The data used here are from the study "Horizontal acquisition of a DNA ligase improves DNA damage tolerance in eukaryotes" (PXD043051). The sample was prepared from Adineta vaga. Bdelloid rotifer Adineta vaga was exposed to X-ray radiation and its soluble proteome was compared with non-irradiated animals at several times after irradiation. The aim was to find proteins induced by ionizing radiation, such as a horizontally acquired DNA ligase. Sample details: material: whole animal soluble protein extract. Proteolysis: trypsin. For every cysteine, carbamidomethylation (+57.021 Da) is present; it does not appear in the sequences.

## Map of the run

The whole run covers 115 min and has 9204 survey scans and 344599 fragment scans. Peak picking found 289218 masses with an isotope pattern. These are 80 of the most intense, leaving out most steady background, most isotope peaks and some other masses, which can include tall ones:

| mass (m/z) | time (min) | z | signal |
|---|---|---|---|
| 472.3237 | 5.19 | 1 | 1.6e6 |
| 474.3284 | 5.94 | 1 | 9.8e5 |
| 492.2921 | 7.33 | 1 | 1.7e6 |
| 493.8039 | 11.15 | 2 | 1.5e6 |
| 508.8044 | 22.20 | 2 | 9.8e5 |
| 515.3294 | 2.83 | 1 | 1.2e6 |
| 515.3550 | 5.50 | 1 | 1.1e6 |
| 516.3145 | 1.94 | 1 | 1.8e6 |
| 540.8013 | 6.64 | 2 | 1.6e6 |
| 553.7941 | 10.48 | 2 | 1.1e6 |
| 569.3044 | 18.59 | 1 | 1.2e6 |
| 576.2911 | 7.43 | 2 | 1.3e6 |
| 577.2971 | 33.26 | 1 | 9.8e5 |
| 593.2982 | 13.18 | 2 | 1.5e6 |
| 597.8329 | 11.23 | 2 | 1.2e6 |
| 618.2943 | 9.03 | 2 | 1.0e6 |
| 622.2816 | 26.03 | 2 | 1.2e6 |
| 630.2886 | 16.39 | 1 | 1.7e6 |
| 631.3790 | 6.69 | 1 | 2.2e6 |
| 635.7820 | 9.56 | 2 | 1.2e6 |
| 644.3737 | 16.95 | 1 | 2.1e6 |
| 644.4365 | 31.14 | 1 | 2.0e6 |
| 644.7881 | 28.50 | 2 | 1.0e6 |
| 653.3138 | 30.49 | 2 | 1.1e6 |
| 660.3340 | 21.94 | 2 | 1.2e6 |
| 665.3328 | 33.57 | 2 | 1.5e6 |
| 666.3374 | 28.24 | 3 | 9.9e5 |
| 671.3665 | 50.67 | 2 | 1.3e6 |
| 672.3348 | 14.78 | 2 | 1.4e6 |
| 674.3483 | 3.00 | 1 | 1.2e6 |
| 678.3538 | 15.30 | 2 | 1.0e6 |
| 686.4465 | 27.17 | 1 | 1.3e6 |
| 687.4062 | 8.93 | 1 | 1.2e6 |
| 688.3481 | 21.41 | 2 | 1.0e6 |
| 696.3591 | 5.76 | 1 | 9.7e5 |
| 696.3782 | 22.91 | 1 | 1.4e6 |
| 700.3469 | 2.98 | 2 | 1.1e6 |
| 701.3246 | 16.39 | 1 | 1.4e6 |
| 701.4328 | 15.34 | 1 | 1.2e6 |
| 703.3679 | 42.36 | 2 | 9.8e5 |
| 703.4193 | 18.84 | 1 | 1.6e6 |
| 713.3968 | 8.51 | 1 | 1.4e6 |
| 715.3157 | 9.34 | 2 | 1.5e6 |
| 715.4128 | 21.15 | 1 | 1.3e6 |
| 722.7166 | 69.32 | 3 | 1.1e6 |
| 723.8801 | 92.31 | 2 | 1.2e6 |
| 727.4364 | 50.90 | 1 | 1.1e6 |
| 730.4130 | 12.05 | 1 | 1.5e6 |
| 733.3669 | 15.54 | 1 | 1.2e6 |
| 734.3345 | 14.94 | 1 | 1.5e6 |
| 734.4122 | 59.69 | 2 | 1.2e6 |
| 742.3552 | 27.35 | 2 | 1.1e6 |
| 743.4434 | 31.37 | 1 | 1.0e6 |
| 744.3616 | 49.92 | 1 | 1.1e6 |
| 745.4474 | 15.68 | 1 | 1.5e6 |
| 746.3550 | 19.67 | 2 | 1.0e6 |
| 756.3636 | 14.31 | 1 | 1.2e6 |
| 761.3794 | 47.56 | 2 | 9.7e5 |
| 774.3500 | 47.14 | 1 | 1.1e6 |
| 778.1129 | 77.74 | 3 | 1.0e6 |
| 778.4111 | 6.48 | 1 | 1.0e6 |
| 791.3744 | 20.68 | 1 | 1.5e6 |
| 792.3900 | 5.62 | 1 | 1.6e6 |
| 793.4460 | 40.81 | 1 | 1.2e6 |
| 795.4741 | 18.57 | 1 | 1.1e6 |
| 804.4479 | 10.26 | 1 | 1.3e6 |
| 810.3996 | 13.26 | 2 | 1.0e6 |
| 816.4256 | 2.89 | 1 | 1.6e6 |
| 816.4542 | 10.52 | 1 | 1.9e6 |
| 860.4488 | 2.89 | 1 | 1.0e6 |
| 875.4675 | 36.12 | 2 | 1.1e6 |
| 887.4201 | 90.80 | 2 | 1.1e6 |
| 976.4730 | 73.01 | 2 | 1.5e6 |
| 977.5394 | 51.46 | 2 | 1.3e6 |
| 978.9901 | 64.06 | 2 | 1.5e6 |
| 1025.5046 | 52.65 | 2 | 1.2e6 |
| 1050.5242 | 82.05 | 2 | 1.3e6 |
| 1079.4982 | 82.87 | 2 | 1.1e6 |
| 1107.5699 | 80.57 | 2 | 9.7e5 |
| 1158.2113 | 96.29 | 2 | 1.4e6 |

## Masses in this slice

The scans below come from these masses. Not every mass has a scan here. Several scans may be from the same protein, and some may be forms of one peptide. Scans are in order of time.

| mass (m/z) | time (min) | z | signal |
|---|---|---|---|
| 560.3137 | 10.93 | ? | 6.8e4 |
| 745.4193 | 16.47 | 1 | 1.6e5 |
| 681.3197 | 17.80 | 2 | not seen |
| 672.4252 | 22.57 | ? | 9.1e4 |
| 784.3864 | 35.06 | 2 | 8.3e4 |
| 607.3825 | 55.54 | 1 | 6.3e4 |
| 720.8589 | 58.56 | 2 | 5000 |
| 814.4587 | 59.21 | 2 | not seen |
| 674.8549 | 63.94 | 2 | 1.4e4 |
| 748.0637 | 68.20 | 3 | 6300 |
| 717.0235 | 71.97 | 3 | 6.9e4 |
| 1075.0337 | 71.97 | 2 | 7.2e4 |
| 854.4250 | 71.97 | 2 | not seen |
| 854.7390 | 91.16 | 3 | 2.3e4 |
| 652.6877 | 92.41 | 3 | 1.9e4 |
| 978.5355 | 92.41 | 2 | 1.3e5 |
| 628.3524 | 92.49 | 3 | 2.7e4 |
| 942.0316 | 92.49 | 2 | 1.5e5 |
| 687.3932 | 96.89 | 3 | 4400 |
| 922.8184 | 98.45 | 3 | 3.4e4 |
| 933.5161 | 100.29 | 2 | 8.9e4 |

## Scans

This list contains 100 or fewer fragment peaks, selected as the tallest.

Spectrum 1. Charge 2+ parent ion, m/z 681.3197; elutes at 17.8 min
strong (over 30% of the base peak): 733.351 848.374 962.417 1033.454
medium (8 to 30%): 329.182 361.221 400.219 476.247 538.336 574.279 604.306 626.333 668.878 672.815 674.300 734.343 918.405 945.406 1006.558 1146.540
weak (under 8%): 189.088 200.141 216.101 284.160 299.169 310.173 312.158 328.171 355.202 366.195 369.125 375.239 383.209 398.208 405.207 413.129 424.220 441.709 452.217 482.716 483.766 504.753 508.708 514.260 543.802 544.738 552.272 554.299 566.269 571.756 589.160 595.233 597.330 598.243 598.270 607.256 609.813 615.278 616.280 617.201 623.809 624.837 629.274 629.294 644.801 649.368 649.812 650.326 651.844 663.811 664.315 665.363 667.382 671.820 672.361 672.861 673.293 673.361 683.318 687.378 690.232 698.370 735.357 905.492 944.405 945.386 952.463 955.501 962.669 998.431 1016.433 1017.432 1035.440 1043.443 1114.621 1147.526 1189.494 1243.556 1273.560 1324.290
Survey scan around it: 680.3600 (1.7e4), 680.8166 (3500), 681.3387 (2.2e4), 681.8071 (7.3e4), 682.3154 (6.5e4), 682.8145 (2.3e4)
Interpreted peaks: 361.221 y3 +SVR; 476.247 y4 +D; 604.306 y5 +Q; 733.351 y6 +E; 848.374 y7 +D; 962.417 y8 +N; 1033.454 y9 +A; 1146.540 y10 +L; 216.101 b2 +TN; 329.182 b3 +L; 400.219 b4 +A; 514.260 b5 +N; 629.294 b6 +D; 944.405 y8-H2O; 945.386 y8-NH3; 1016.433 y9-NH3; 1243.556 y11-NH3; 312.158 b3-NH3; 299.169 internal NLA
Call: TNLANDEQDSVR (near certain, 99%)
From: a variant or close relative of Protein HGH1 homolog (BJG266_LOCUS28653, A0A815UZP4, Adineta steineri)

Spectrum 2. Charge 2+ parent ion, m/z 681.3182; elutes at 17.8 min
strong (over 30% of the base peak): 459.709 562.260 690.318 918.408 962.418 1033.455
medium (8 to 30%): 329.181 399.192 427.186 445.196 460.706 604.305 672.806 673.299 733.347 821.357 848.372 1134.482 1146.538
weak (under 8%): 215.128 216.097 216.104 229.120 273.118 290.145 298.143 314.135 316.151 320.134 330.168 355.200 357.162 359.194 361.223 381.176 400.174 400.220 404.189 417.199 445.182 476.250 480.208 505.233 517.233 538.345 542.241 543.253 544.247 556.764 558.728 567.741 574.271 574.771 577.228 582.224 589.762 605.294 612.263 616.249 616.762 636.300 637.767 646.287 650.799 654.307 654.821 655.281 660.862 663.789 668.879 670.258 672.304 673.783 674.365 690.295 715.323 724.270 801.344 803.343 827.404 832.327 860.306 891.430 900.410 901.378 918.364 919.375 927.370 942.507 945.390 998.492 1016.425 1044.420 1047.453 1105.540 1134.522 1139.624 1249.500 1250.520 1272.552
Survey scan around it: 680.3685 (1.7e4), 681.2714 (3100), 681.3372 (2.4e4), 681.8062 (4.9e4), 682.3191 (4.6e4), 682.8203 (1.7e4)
The same precursor as scan 1 and at about the same time. Shared peaks include that scan's y3, y4, y5, y6, y7, y8, y9 and y10.
Interpreted peaks: 361.223 y3 +SVR; 476.250 y4 +D; 604.305 y5 +Q; 733.347 y6 +E; 848.372 y7 +D; 962.418 y8 +N; 1033.455 y9 +A; 517.233 y9++; 1146.538 y10 +L; 216.097 b2 +TN; 329.181 b3 +L; 400.220 b4 +A; 945.390 y8-NH3; 1016.425 y9-NH3; 612.263 b6-NH3; 672.806 precursor-NH3++
Call: TNLANDEQDSVR (near certain, 99%)
From: a variant or close relative of Protein HGH1 homolog (BJG266_LOCUS28653, A0A815UZP4, Adineta steineri)

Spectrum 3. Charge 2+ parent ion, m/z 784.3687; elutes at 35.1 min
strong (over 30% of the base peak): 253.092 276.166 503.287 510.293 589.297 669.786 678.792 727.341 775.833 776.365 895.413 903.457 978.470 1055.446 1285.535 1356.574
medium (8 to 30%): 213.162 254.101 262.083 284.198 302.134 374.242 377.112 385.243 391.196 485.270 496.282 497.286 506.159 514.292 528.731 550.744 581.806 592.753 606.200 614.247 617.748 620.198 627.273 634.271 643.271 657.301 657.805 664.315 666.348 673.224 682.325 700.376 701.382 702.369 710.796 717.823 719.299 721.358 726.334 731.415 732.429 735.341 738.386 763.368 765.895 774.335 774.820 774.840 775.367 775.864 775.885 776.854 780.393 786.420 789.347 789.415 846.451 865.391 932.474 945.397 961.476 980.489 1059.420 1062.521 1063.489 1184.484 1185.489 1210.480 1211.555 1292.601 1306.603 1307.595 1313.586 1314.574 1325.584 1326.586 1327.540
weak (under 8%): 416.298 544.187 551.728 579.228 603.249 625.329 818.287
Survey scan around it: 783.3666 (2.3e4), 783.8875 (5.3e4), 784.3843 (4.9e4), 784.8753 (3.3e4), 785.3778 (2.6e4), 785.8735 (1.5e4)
Interpreted peaks: 276.166 y2 +TR; 391.196 y3 +D; 589.297 y5 +PT; 789.415 y7 +SL; 903.457 y8 +N; 1063.489 y9 +C; 1325.584 y11 +DF; 727.341 y12++ +K; 664.315 b5; 865.391 b7 +NS; 978.470 b8 +L; 775.367 precursor-NH3++; 775.864 precursor-NH3++ iso1; 776.365 precursor-NH3++ iso2; 1326.586 y11 iso1
Call: LKDFCNSLPTDTR picked at isotope +1 (very likely, 90%)
From: a variant or close relative of Protein HGH1 homolog (BJG266_LOCUS28653, A0A815UZP4, Adineta steineri)

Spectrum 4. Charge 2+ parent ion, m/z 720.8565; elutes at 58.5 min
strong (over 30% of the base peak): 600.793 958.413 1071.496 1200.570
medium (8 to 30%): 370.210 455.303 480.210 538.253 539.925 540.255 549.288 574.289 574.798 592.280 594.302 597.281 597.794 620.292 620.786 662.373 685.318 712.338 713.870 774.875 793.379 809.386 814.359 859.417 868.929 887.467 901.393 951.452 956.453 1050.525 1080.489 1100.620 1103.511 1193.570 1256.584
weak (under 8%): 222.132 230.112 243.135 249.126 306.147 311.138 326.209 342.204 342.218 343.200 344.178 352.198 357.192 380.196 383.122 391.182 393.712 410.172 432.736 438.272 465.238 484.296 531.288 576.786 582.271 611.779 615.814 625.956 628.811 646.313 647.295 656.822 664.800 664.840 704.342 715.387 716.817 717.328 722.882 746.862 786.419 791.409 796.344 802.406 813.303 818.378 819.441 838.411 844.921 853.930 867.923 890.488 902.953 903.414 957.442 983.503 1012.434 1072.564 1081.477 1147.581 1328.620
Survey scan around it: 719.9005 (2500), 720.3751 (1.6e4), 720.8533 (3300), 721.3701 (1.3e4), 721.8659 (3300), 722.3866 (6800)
Interpreted peaks: 391.182 y3 +DEK; 538.253 y4 +F; 685.318 y5 +F; 814.359 y6 +E; 901.393 y7 +S; 958.413 y8 +G; 1071.496 y9 +L; 1256.584 y11 +GQ; 370.210 b4; 1050.525 b10; 796.344 y6-H2O; 352.198 b4-H2O; 712.338 precursor-NH3++; 410.172 internal FFD
Call: LAGQLGSEFFDEK (near certain, 99%)
From: a variant or close relative of Protein HGH1 homolog (BJG266_LOCUS28653, A0A815UZP4, Adineta steineri)

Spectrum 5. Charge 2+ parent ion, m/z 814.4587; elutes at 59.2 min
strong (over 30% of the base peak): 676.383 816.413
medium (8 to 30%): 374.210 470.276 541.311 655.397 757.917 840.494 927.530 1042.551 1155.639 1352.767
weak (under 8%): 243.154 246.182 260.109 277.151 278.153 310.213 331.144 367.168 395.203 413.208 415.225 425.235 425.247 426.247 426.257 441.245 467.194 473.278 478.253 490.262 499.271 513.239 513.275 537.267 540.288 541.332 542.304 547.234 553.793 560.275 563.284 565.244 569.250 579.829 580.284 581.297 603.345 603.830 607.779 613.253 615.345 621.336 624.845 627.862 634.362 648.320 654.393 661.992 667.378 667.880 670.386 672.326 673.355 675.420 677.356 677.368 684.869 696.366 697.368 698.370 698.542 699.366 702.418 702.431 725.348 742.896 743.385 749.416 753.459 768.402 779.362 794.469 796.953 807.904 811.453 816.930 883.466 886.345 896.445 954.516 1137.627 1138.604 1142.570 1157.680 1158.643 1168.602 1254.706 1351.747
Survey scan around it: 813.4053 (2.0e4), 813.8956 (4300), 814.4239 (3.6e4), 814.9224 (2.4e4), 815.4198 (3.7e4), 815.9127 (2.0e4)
Interpreted peaks: 246.182 y2 +VK; 470.276 y4 +SH; 541.311 y5 +A; 654.393 y6 +L; 753.459 y7 +V; 840.494 y8 +S; 927.530 y9 +S; 1042.551 y10 +D; 1155.639 y11 +L; 1254.706 y12 +V; 627.862 y12++; 1351.747 y13 +P; 676.383 y13++; 757.917 y14++ +Y; 277.151 b2 +IY; 374.210 b3 +P; 473.278 b4 +V; 1158.643 b11; 513.275 y10-NH3++; 1137.627 y11-H2O; 1138.604 y11-NH3; 667.378 y13-H2O++; 667.880 y13-NH3++; 310.213 internal PVL; 395.203 internal ASHV
Call: IYPVLDSSVLASHVK (near certain, 99%)
From: a variant or close relative of Protein HGH1 homolog (BJG266_LOCUS28653, A0A815UZP4, Adineta steineri)

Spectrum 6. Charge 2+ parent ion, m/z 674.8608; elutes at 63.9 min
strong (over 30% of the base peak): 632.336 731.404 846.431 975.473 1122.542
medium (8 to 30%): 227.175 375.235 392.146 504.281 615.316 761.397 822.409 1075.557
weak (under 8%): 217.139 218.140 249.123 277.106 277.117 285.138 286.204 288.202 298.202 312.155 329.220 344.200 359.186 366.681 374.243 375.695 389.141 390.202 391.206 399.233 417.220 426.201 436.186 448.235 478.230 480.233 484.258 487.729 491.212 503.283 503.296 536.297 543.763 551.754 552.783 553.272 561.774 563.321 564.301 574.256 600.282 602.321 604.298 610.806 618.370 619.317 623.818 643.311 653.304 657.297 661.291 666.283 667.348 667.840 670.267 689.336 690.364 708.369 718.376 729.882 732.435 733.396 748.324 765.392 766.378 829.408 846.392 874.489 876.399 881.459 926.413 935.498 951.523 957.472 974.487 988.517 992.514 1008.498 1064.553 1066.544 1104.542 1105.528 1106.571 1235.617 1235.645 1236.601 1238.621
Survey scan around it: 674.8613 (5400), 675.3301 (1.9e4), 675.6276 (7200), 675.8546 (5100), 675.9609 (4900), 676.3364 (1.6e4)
Interpreted peaks: 288.202 y2 +VR[Methyl]; 375.235 y3 +S; 504.281 y4 +E; 632.336 y5 +Q; 731.404 y6 +V; 846.431 y7 +D; 975.473 y8 +E; 1122.542 y9 +F; 561.774 y9++; 1235.617 y10 +I; 227.175 b2 +LI; 374.243 b3 +F; 503.283 b4 +E; 974.487 b8; 829.408 y7-NH3; 249.123 internal FE-CO; 277.117 internal FE; 390.202 internal IFE; 392.146 internal FED; 491.212 internal FEDV
Call: LIFEDVQESVR[Methyl] (very likely, 85%)
From: a variant or close relative of Protein HGH1 homolog (BJG266_LOCUS28653, A0A815UZP4, Adineta steineri)

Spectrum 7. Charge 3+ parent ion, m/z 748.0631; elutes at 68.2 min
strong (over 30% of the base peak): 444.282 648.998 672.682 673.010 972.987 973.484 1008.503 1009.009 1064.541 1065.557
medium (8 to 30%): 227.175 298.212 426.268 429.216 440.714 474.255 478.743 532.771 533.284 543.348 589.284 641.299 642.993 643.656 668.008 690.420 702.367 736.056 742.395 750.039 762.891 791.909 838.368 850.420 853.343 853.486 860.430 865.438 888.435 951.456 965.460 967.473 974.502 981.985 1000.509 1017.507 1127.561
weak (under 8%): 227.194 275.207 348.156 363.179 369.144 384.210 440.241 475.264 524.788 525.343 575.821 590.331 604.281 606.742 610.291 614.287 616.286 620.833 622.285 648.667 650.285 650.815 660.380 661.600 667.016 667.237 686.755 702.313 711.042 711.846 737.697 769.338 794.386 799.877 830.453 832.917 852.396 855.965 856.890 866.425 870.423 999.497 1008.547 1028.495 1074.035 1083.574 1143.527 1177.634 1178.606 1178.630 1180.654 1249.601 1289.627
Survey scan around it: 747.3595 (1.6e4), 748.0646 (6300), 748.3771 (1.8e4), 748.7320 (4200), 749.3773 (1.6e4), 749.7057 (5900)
Interpreted peaks: 444.282 y4; 543.348 y5 +V; 690.420 y6 +F; 853.486 y7 +Y; 1065.557 y9 +ET[Dehydrated]; 533.284 y9++; 1178.630 y10 +L; 791.909 y14++; 860.430 y15++ +H; 972.987 y17++ +PQ; 648.998 y17+++; 1008.503 y18++ +A; 227.175 b2 +LL; 298.212 b3 +A; 660.380 b6 +PQH; 475.264 b9++ +STT; 1064.541 b10 +D; 532.771 b10++; 1177.634 b11 +L; 850.420 b15++; 426.268 y4-H2O; 525.343 y5-H2O; 999.497 y18-H2O++; 830.453 b8-H2O; 1289.627 b12-NH3; 742.395 precursor-NH3+++; 363.179 internal PQH; 973.484 y17++ iso1; 1009.009 y18++ iso1
Call: LLAPQHSTTDLET[Dehydrated]YFVPTVK (toss-up, 60%); alternatively LLAPQHSTTDLE[Dehydrated]TYFVPTVK (long shot, 25%)
Same sequence; the site is what is uncertain.
From: Protein HGH1 homolog (BJG266_LOCUS28653, A0A815UZP4, Adineta steineri)

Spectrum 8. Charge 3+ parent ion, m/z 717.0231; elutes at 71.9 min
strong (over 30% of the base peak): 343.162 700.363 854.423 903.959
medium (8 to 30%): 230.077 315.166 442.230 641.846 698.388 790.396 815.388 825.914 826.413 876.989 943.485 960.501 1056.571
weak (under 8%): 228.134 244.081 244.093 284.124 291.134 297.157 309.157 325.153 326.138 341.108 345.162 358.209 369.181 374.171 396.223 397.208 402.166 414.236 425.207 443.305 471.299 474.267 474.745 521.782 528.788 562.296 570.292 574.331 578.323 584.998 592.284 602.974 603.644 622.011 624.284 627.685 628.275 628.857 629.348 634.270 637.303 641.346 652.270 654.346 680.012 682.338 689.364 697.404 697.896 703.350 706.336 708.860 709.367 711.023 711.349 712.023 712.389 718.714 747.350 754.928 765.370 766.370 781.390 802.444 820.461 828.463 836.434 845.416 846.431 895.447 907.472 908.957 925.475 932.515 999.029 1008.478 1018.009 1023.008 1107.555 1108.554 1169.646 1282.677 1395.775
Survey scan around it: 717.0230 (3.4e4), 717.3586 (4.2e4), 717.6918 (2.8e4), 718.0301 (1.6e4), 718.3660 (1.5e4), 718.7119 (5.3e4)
Interpreted peaks: 474.267 y4; 700.363 y6 +PE; 815.388 y7 +D; 943.485 y8 +K; 1056.571 y9 +L; 528.788 y9++; 1169.646 y10 +L; 708.860 y12++ +CS; 790.396 y13++ +Y; 825.914 y14++ +A; 854.423 y15++ +G; 903.959 y16++ +V; 602.974 y16+++; 960.501 y17++ +L; 1018.009 y18++ +D; 230.077 b2 +ND; 343.162 b3 +L; 442.230 b4 +V; 570.292 b6 +GA; 925.475 y8-H2O; 781.390 y13-H2O++; 845.416 y15-H2O++; 895.447 y16-NH3++; 325.153 b3-H2O; 326.138 b3-NH3; 425.207 b4-NH3; 765.370 b14-NH3++; 315.166 a3; 414.236 a4; 711.023 precursor-H2O+++; 711.349 precursor-NH3+++; 228.134 internal VGA; 709.367 y12++ iso1; 826.413 y14++ iso1
Call: NDLVGAYCSLLKDPEAEVR (near certain, 99%)
From: a variant or close relative of Protein HGH1 homolog (BJG266_LOCUS28653, A0A815UZP4, Adineta steineri)

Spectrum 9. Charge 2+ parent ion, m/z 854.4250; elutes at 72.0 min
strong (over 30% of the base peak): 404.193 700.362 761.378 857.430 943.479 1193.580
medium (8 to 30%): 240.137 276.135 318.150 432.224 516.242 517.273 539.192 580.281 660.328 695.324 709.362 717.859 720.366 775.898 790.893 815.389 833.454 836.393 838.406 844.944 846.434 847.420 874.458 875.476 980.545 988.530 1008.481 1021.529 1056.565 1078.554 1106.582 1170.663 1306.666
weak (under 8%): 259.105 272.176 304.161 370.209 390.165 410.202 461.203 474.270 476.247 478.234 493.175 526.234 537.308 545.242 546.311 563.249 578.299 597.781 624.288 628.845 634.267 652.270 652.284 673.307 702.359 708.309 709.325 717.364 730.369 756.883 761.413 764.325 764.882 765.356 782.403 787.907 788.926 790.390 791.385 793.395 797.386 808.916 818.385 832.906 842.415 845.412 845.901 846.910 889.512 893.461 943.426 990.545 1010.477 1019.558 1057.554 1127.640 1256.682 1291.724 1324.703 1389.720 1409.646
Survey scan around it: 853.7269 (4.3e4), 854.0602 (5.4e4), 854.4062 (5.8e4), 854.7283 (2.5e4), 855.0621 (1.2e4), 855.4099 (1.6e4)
Relative to scan 8, the neutral mass is about 441.21 Da lighter. Shared peaks include scan 8's y4, y6, y7, y8, y9 and y13++.
Interpreted peaks: 474.270 y4; 700.362 y6 +PE; 815.389 y7 +D; 943.479 y8 +K; 1056.565 y9 +L; 1256.682 y11 +SL; 628.845 y11++; 790.390 y13++ +YC; 539.192 b5; 652.270 b6 +L; 765.356 b7 +L; 893.461 b8 +K; 1008.481 b9 +D; 797.386 y7-H2O; 634.267 b6-H2O; 709.325 b13-NH3++; 845.412 precursor-H2O++; 845.901 precursor-NH3++
Call: GAYCSLLKDPEAEVR (near certain, 99%)
From: a variant or close relative of Protein HGH1 homolog (BJG266_LOCUS28653, A0A815UZP4, Adineta steineri)

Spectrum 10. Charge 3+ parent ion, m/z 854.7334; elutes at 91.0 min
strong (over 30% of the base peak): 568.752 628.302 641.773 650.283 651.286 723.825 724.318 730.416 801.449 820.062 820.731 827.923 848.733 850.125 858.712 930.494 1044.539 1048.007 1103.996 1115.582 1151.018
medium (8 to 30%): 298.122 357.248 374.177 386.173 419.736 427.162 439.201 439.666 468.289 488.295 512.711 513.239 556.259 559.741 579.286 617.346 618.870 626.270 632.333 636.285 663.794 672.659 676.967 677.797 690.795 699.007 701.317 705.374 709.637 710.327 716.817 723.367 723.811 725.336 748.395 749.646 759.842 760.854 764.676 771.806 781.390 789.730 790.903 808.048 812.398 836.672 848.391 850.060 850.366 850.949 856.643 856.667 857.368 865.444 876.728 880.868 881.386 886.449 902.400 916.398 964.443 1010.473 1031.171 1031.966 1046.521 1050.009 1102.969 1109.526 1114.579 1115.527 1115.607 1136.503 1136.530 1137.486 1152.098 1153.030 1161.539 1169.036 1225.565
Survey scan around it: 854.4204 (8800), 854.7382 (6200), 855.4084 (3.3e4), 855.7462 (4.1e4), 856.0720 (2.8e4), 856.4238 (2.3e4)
Interpreted peaks: 357.248 y3 +LPK; 488.295 y4 +M; 730.416 y6 +LE; 801.449 y7 +A; 930.494 y8 +E; 1044.539 y9 +N; 1115.582 y10 +A; 1010.473 y17++; 1137.486 b10; 724.318 b12++ +YF; 759.842 b13++ +A; 881.386 b15++ +NE; 641.773 b11-H2O++; 964.443 b17-H2O++; 1151.018 b20-H2O++; 848.733 precursor-H2O+++; 374.177 internal LEM; 439.201 internal QYF
Call: LS[Formyl]QDADHDVQYFANEALEMLPK (long shot, 25%); alternatively [Formyl]-LSQDADHDVQYFANEALEMLPK (long shot, 10%)
Same sequence; the site is what is uncertain.
From: a variant or close relative of Protein HGH1 homolog (BJG266_LOCUS28653, A0A815UZP4, Adineta steineri), if the peptide is right

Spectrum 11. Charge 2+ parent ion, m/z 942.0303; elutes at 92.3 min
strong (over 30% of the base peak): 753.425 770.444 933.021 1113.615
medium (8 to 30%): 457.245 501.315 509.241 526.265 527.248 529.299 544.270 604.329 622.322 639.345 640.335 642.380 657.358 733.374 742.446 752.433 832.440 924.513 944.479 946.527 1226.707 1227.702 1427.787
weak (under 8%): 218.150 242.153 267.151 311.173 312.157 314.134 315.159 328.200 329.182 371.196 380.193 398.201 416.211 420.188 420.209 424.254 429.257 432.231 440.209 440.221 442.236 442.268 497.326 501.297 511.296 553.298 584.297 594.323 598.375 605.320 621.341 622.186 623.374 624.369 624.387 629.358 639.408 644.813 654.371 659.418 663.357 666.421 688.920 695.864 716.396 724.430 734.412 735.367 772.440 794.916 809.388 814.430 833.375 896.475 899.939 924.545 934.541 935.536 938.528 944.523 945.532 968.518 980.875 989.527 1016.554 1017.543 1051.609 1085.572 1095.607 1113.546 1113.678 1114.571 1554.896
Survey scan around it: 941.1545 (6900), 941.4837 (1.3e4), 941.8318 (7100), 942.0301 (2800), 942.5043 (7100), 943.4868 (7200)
Interpreted peaks: 218.150 y2 +AK; 420.209 y4 +SD; 604.329 y6 +LA; 733.374 y7 +E; 832.440 y8 +V; 945.532 y9 +I; 1016.554 y10 +A; 1113.615 y11 +P; 1226.707 y12 +L; 1554.896 y15 +QSL; 242.153 b2 +QL; 329.182 b3 +S; 457.245 b4 +Q; 544.270 b5 +S; 657.358 b6 +L; 770.444 b7 +L; 938.528 b9 +PA; 1051.609 b10 +I; 814.430 y8-H2O; 1095.607 y11-H2O; 311.173 b3-H2O; 312.157 b3-NH3; 440.209 b4-NH3; 526.265 b5-H2O; 527.248 b5-NH3; 639.345 b6-H2O; 640.335 b6-NH3; 752.433 b7-H2O; 753.425 b7-NH3; 629.358 a6; 742.446 a7; 933.021 precursor-H2O++; 442.268 internal QSLL; 623.374 internal PAIVEL; 1227.702 y12 iso1
Call: QLSQSLLPAIVELASDAK (near certain, 99%)
From: a variant or close relative of Protein HGH1 homolog (BJG266_LOCUS28653, A0A815UZP4, Adineta steineri)

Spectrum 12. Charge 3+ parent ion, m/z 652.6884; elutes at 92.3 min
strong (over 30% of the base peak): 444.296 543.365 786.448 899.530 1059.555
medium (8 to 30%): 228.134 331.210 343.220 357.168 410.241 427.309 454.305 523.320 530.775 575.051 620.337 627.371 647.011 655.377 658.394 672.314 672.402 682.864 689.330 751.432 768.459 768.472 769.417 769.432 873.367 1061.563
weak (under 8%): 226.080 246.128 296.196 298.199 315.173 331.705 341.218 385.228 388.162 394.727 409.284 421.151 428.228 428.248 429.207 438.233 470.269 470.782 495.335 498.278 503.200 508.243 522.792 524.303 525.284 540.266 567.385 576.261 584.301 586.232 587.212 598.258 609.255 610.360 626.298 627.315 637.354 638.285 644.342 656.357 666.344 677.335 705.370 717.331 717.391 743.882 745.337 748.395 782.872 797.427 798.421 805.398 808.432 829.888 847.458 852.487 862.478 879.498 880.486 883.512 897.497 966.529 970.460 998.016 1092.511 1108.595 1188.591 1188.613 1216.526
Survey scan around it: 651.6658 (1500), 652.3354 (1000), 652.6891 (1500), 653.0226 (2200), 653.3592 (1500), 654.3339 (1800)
Interpreted peaks: 331.210 y3 +GVR; 444.296 y4 +I; 543.365 y5 +V; 672.402 y6 +E; 786.448 y7 +N; 899.530 y8 +I; 1059.555 y9 +C; 1188.613 y10 +E; 808.432 y14++; 228.134 b2 +LN; 341.218 b3 +I; 454.305 b4 +I; 655.377 b6 +SN; 768.459 b7 +L; 897.497 b8 +E; 769.417 y7-NH3; 523.320 b5-H2O; 524.303 b5-NH3; 751.432 b7-NH3; 879.498 b8-H2O; 880.486 b8-NH3; 647.011 precursor-NH3+++; 388.162 internal CIN; 428.248 internal NIIS
Call: LNIISNLECINEVIGVR (near certain, 99%)
From: a variant or close relative of Protein HGH1 homolog (BJG266_LOCUS28653, A0A815UZP4, Adineta steineri)

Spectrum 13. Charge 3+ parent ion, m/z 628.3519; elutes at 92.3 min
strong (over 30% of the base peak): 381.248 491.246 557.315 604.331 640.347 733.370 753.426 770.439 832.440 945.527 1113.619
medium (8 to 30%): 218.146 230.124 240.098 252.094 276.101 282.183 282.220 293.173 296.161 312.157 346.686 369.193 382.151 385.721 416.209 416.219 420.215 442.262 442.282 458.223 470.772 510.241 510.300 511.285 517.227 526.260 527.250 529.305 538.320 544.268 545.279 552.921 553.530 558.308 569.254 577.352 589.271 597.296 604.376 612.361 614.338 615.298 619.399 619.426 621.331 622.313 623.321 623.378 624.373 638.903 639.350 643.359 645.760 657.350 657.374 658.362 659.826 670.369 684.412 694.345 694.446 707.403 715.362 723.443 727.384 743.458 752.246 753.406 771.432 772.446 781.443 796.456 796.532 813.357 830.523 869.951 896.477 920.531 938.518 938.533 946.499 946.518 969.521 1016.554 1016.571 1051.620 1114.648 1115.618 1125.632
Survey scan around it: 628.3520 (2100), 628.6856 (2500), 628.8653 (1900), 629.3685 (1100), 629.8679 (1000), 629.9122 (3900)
Same neutral mass as scan 11, at another charge and at about the same time. The peaks in common include that scan's y2, y4, y6, y7, y8, y9, y10 and y11.
Interpreted peaks: 218.146 y2 +AK; 420.215 y4 +SD; 491.246 y5 +A; 604.331 y6 +L; 733.370 y7 +E; 832.440 y8 +V; 945.527 y9 +I; 1016.554 y10 +A; 1113.619 y11 +P; 557.315 y11++; 544.268 b5; 657.350 b6 +L; 770.439 b7 +L; 938.533 b9 +PA; 1051.620 b10 +I; 715.362 y7-H2O; 312.157 b3-NH3; 526.260 b5-H2O; 527.250 b5-NH3; 639.350 b6-H2O; 753.406 b7-NH3; 920.531 b9-H2O; 282.183 internal LPA; 381.248 internal PAIV; 442.262 internal QSLL; 623.378 internal PAIVEL
Call: QLSQSLLPAIVELASDAK (near certain, 99%)
From: a variant or close relative of Protein HGH1 homolog (BJG266_LOCUS28653, A0A815UZP4, Adineta steineri)

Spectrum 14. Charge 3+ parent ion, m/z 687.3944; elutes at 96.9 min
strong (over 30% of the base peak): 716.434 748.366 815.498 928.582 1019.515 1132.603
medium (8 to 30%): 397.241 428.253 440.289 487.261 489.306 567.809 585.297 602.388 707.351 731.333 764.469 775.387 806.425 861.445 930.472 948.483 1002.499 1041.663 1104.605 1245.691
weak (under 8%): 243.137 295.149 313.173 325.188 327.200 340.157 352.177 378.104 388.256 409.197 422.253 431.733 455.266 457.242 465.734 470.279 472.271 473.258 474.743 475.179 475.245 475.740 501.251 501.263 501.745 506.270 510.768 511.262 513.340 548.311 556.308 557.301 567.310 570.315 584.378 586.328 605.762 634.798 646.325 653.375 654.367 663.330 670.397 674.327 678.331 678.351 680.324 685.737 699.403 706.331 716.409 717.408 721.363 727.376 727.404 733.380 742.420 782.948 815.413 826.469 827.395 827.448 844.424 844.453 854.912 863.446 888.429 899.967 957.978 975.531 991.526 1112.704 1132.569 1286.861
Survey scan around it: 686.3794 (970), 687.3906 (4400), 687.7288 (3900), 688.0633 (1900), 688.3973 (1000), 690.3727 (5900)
Interpreted peaks: 388.256 y3 +QLK; 489.306 y4 +T; 602.388 y5 +L; 716.434 y6 +N; 815.498 y7 +V; 928.582 y8 +L; 1041.663 y9 +I; 1112.704 y10 +A; 470.279 b4; 585.297 b5 +D; 748.366 b6 +Y; 861.445 b7 +L; 948.483 b8 +S; 474.743 b8++; 1019.515 b9 +A; 1132.603 b10 +I; 1245.691 b11 +L; 472.271 y4-NH3; 584.378 y5-H2O; 699.403 y6-NH3; 340.157 b3-NH3; 731.333 b6-NH3; 844.424 b7-NH3; 930.472 b8-H2O; 465.734 b8-H2O++; 1002.499 b9-NH3; 501.251 b9-H2O++; 501.745 b9-NH3++; 557.301 a5; 991.526 a9; 1104.605 a10; 428.253 internal VNLT; 440.289 internal ILVN; 457.242 internal NLTQ; 475.245 b8++ iso1
Call: KNNLDYLSAILVNLTQLK (near certain, 99%)
From: a variant or close relative of Protein HGH1 homolog (BJG266_LOCUS28653, A0A815UZP4, Adineta steineri)

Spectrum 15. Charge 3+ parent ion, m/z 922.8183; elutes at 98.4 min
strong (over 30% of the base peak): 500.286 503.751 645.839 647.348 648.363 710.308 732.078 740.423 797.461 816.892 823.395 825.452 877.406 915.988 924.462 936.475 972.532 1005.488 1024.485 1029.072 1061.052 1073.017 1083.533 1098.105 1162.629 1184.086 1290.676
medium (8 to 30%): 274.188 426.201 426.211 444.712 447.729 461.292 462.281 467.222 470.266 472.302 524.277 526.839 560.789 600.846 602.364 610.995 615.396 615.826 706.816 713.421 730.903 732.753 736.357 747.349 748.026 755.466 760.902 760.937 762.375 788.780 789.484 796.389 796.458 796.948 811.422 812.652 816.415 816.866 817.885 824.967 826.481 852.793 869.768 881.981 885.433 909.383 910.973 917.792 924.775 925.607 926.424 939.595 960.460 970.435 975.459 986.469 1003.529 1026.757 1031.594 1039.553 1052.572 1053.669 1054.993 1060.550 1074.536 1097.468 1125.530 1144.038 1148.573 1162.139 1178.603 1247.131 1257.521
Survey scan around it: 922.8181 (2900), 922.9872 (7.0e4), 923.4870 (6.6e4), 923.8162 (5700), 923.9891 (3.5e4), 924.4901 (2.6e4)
Interpreted peaks: 274.188 y2 +VR; 500.286 y4 +PE; 647.348 y5 +F; 762.375 y6 +D; 877.406 y7 +D; 1005.488 y8 +K; 915.988 y15++; 972.532 y16++ +L; 1029.072 y17++ +L; 710.308 b6; 823.395 b7 +L; 936.475 b8 +L; 760.902 b13++; 1060.550 b18++; 1247.131 b21++ +FPE; 426.201 b4-H2O; 816.415 b14-NH3++; 1061.052 b18++ iso1
Call: DNTLEHLLPLFLNQLKDDFPEVR (near certain, 99%)
From: a variant or close relative of Protein HGH1 homolog (BJG266_LOCUS28653, A0A815UZP4, Adineta steineri)

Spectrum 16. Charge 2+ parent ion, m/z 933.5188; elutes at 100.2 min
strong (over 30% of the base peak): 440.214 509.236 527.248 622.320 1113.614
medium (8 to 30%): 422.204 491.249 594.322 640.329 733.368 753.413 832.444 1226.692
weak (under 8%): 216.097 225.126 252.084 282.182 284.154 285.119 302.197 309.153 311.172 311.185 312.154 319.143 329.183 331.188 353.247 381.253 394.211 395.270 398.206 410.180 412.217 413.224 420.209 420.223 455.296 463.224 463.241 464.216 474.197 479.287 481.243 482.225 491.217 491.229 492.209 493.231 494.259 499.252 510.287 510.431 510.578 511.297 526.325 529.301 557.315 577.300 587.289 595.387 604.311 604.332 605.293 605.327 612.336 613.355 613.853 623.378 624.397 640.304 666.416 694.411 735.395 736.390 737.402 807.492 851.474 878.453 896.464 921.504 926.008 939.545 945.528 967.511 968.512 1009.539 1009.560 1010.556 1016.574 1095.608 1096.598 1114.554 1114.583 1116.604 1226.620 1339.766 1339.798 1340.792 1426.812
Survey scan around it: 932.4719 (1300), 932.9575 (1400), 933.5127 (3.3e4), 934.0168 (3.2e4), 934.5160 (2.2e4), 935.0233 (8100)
Relative to scan 13, this peptide measures about 17.01 Da lighter. Recurring here: scan 13's y5, y6, y7, y8, y9, y10, y11 and y11++. Shifted by that mass: that scan's b5 to 527.248, b6 to 640.329, b7 to 753.413, b9 to 921.504.
Interpreted peaks: 420.209 y4; 491.249 y5 +A; 604.332 y6 +L; 733.368 y7 +E; 832.444 y8 +V; 945.528 y9 +I; 1016.574 y10 +A; 1113.614 y11 +P; 557.315 y11++; 1226.692 y12 +L; 613.853 y12++; 1339.798 y13 +L; 1426.812 y14 +S; 225.126 b2 +[Gln->pyro-Glu]-QL; 312.154 b3 +S; 440.214 b4 +Q; 527.248 b5 +S; 640.329 b6 +L; 753.413 b7 +L; 921.504 b9 +PA; 1095.608 y11-H2O; 1096.598 y11-NH3; 422.204 b4-H2O; 509.236 b5-H2O; 622.320 b6-H2O; 735.395 b7-H2O; 736.390 b7-NH3; 412.217 a4; 499.252 a5; 612.336 a6; 216.097 internal SQ; 282.182 internal LPA; 311.172 internal LSQ-H2O; 329.183 internal LSQ; 381.253 internal PAIV; 623.378 internal PAIVEL
Call: [Gln->pyro-Glu]-QLSQSLLPAIVELASDAK (near certain, 99%)
From: a variant or close relative of Protein HGH1 homolog (BJG266_LOCUS28653, A0A815UZP4, Adineta steineri)

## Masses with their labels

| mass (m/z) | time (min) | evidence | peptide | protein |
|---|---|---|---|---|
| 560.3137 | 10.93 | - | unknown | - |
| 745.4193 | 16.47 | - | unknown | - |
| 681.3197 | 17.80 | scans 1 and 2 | TNLANDEQDSVR | a variant or close relative of Protein HGH1 homolog (A0A815UZP4) |
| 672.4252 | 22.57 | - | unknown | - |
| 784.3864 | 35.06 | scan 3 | LKDFCNSLPTDTR picked at isotope +1 | a variant or close relative of Protein HGH1 homolog (A0A815UZP4) |
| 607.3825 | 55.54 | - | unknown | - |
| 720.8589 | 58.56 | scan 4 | LAGQLGSEFFDEK | a variant or close relative of Protein HGH1 homolog (A0A815UZP4) |
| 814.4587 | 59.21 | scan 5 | IYPVLDSSVLASHVK | a variant or close relative of Protein HGH1 homolog (A0A815UZP4) |
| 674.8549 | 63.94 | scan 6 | LIFEDVQESVR[Methyl] | a variant or close relative of Protein HGH1 homolog (A0A815UZP4) |
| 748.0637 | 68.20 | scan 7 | LLAPQHSTTDLET[Dehydrated]YFVPTVK (site uncertain) | Protein HGH1 homolog (A0A815UZP4) |
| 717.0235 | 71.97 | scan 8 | NDLVGAYCSLLKDPEAEVR | a variant or close relative of Protein HGH1 homolog (A0A815UZP4) |
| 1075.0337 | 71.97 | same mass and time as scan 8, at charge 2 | NDLVGAYCSLLKDPEAEVR | a variant or close relative of Protein HGH1 homolog (A0A815UZP4) |
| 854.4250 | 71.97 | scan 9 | GAYCSLLKDPEAEVR | a variant or close relative of Protein HGH1 homolog (A0A815UZP4) |
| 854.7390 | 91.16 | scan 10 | LS[Formyl]QDADHDVQYFANEALEMLPK (only a guess) | a variant or close relative of Protein HGH1 homolog (A0A815UZP4), if the peptide is right |
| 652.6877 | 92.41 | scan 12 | LNIISNLECINEVIGVR | a variant or close relative of Protein HGH1 homolog (A0A815UZP4) |
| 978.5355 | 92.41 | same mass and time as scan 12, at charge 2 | LNIISNLECINEVIGVR | a variant or close relative of Protein HGH1 homolog (A0A815UZP4) |
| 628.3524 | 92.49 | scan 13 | QLSQSLLPAIVELASDAK | a variant or close relative of Protein HGH1 homolog (A0A815UZP4) |
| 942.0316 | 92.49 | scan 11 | QLSQSLLPAIVELASDAK | a variant or close relative of Protein HGH1 homolog (A0A815UZP4) |
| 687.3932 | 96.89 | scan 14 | KNNLDYLSAILVNLTQLK | a variant or close relative of Protein HGH1 homolog (A0A815UZP4) |
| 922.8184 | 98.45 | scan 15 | DNTLEHLLPLFLNQLKDDFPEVR | a variant or close relative of Protein HGH1 homolog (A0A815UZP4) |
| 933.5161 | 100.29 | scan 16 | [Gln->pyro-Glu]-QLSQSLLPAIVELASDAK | a variant or close relative of Protein HGH1 homolog (A0A815UZP4) |

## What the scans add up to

- Scans 1, 2, 3, 4, 5, 6, 7, 8, 9, 11, 12, 13, 14, 15 and 16: 12 peptides of Protein HGH1 homolog (BJG266_LOCUS28653, A0A815UZP4, Adineta steineri) or of its close relatives. Scan 10 may belong here too.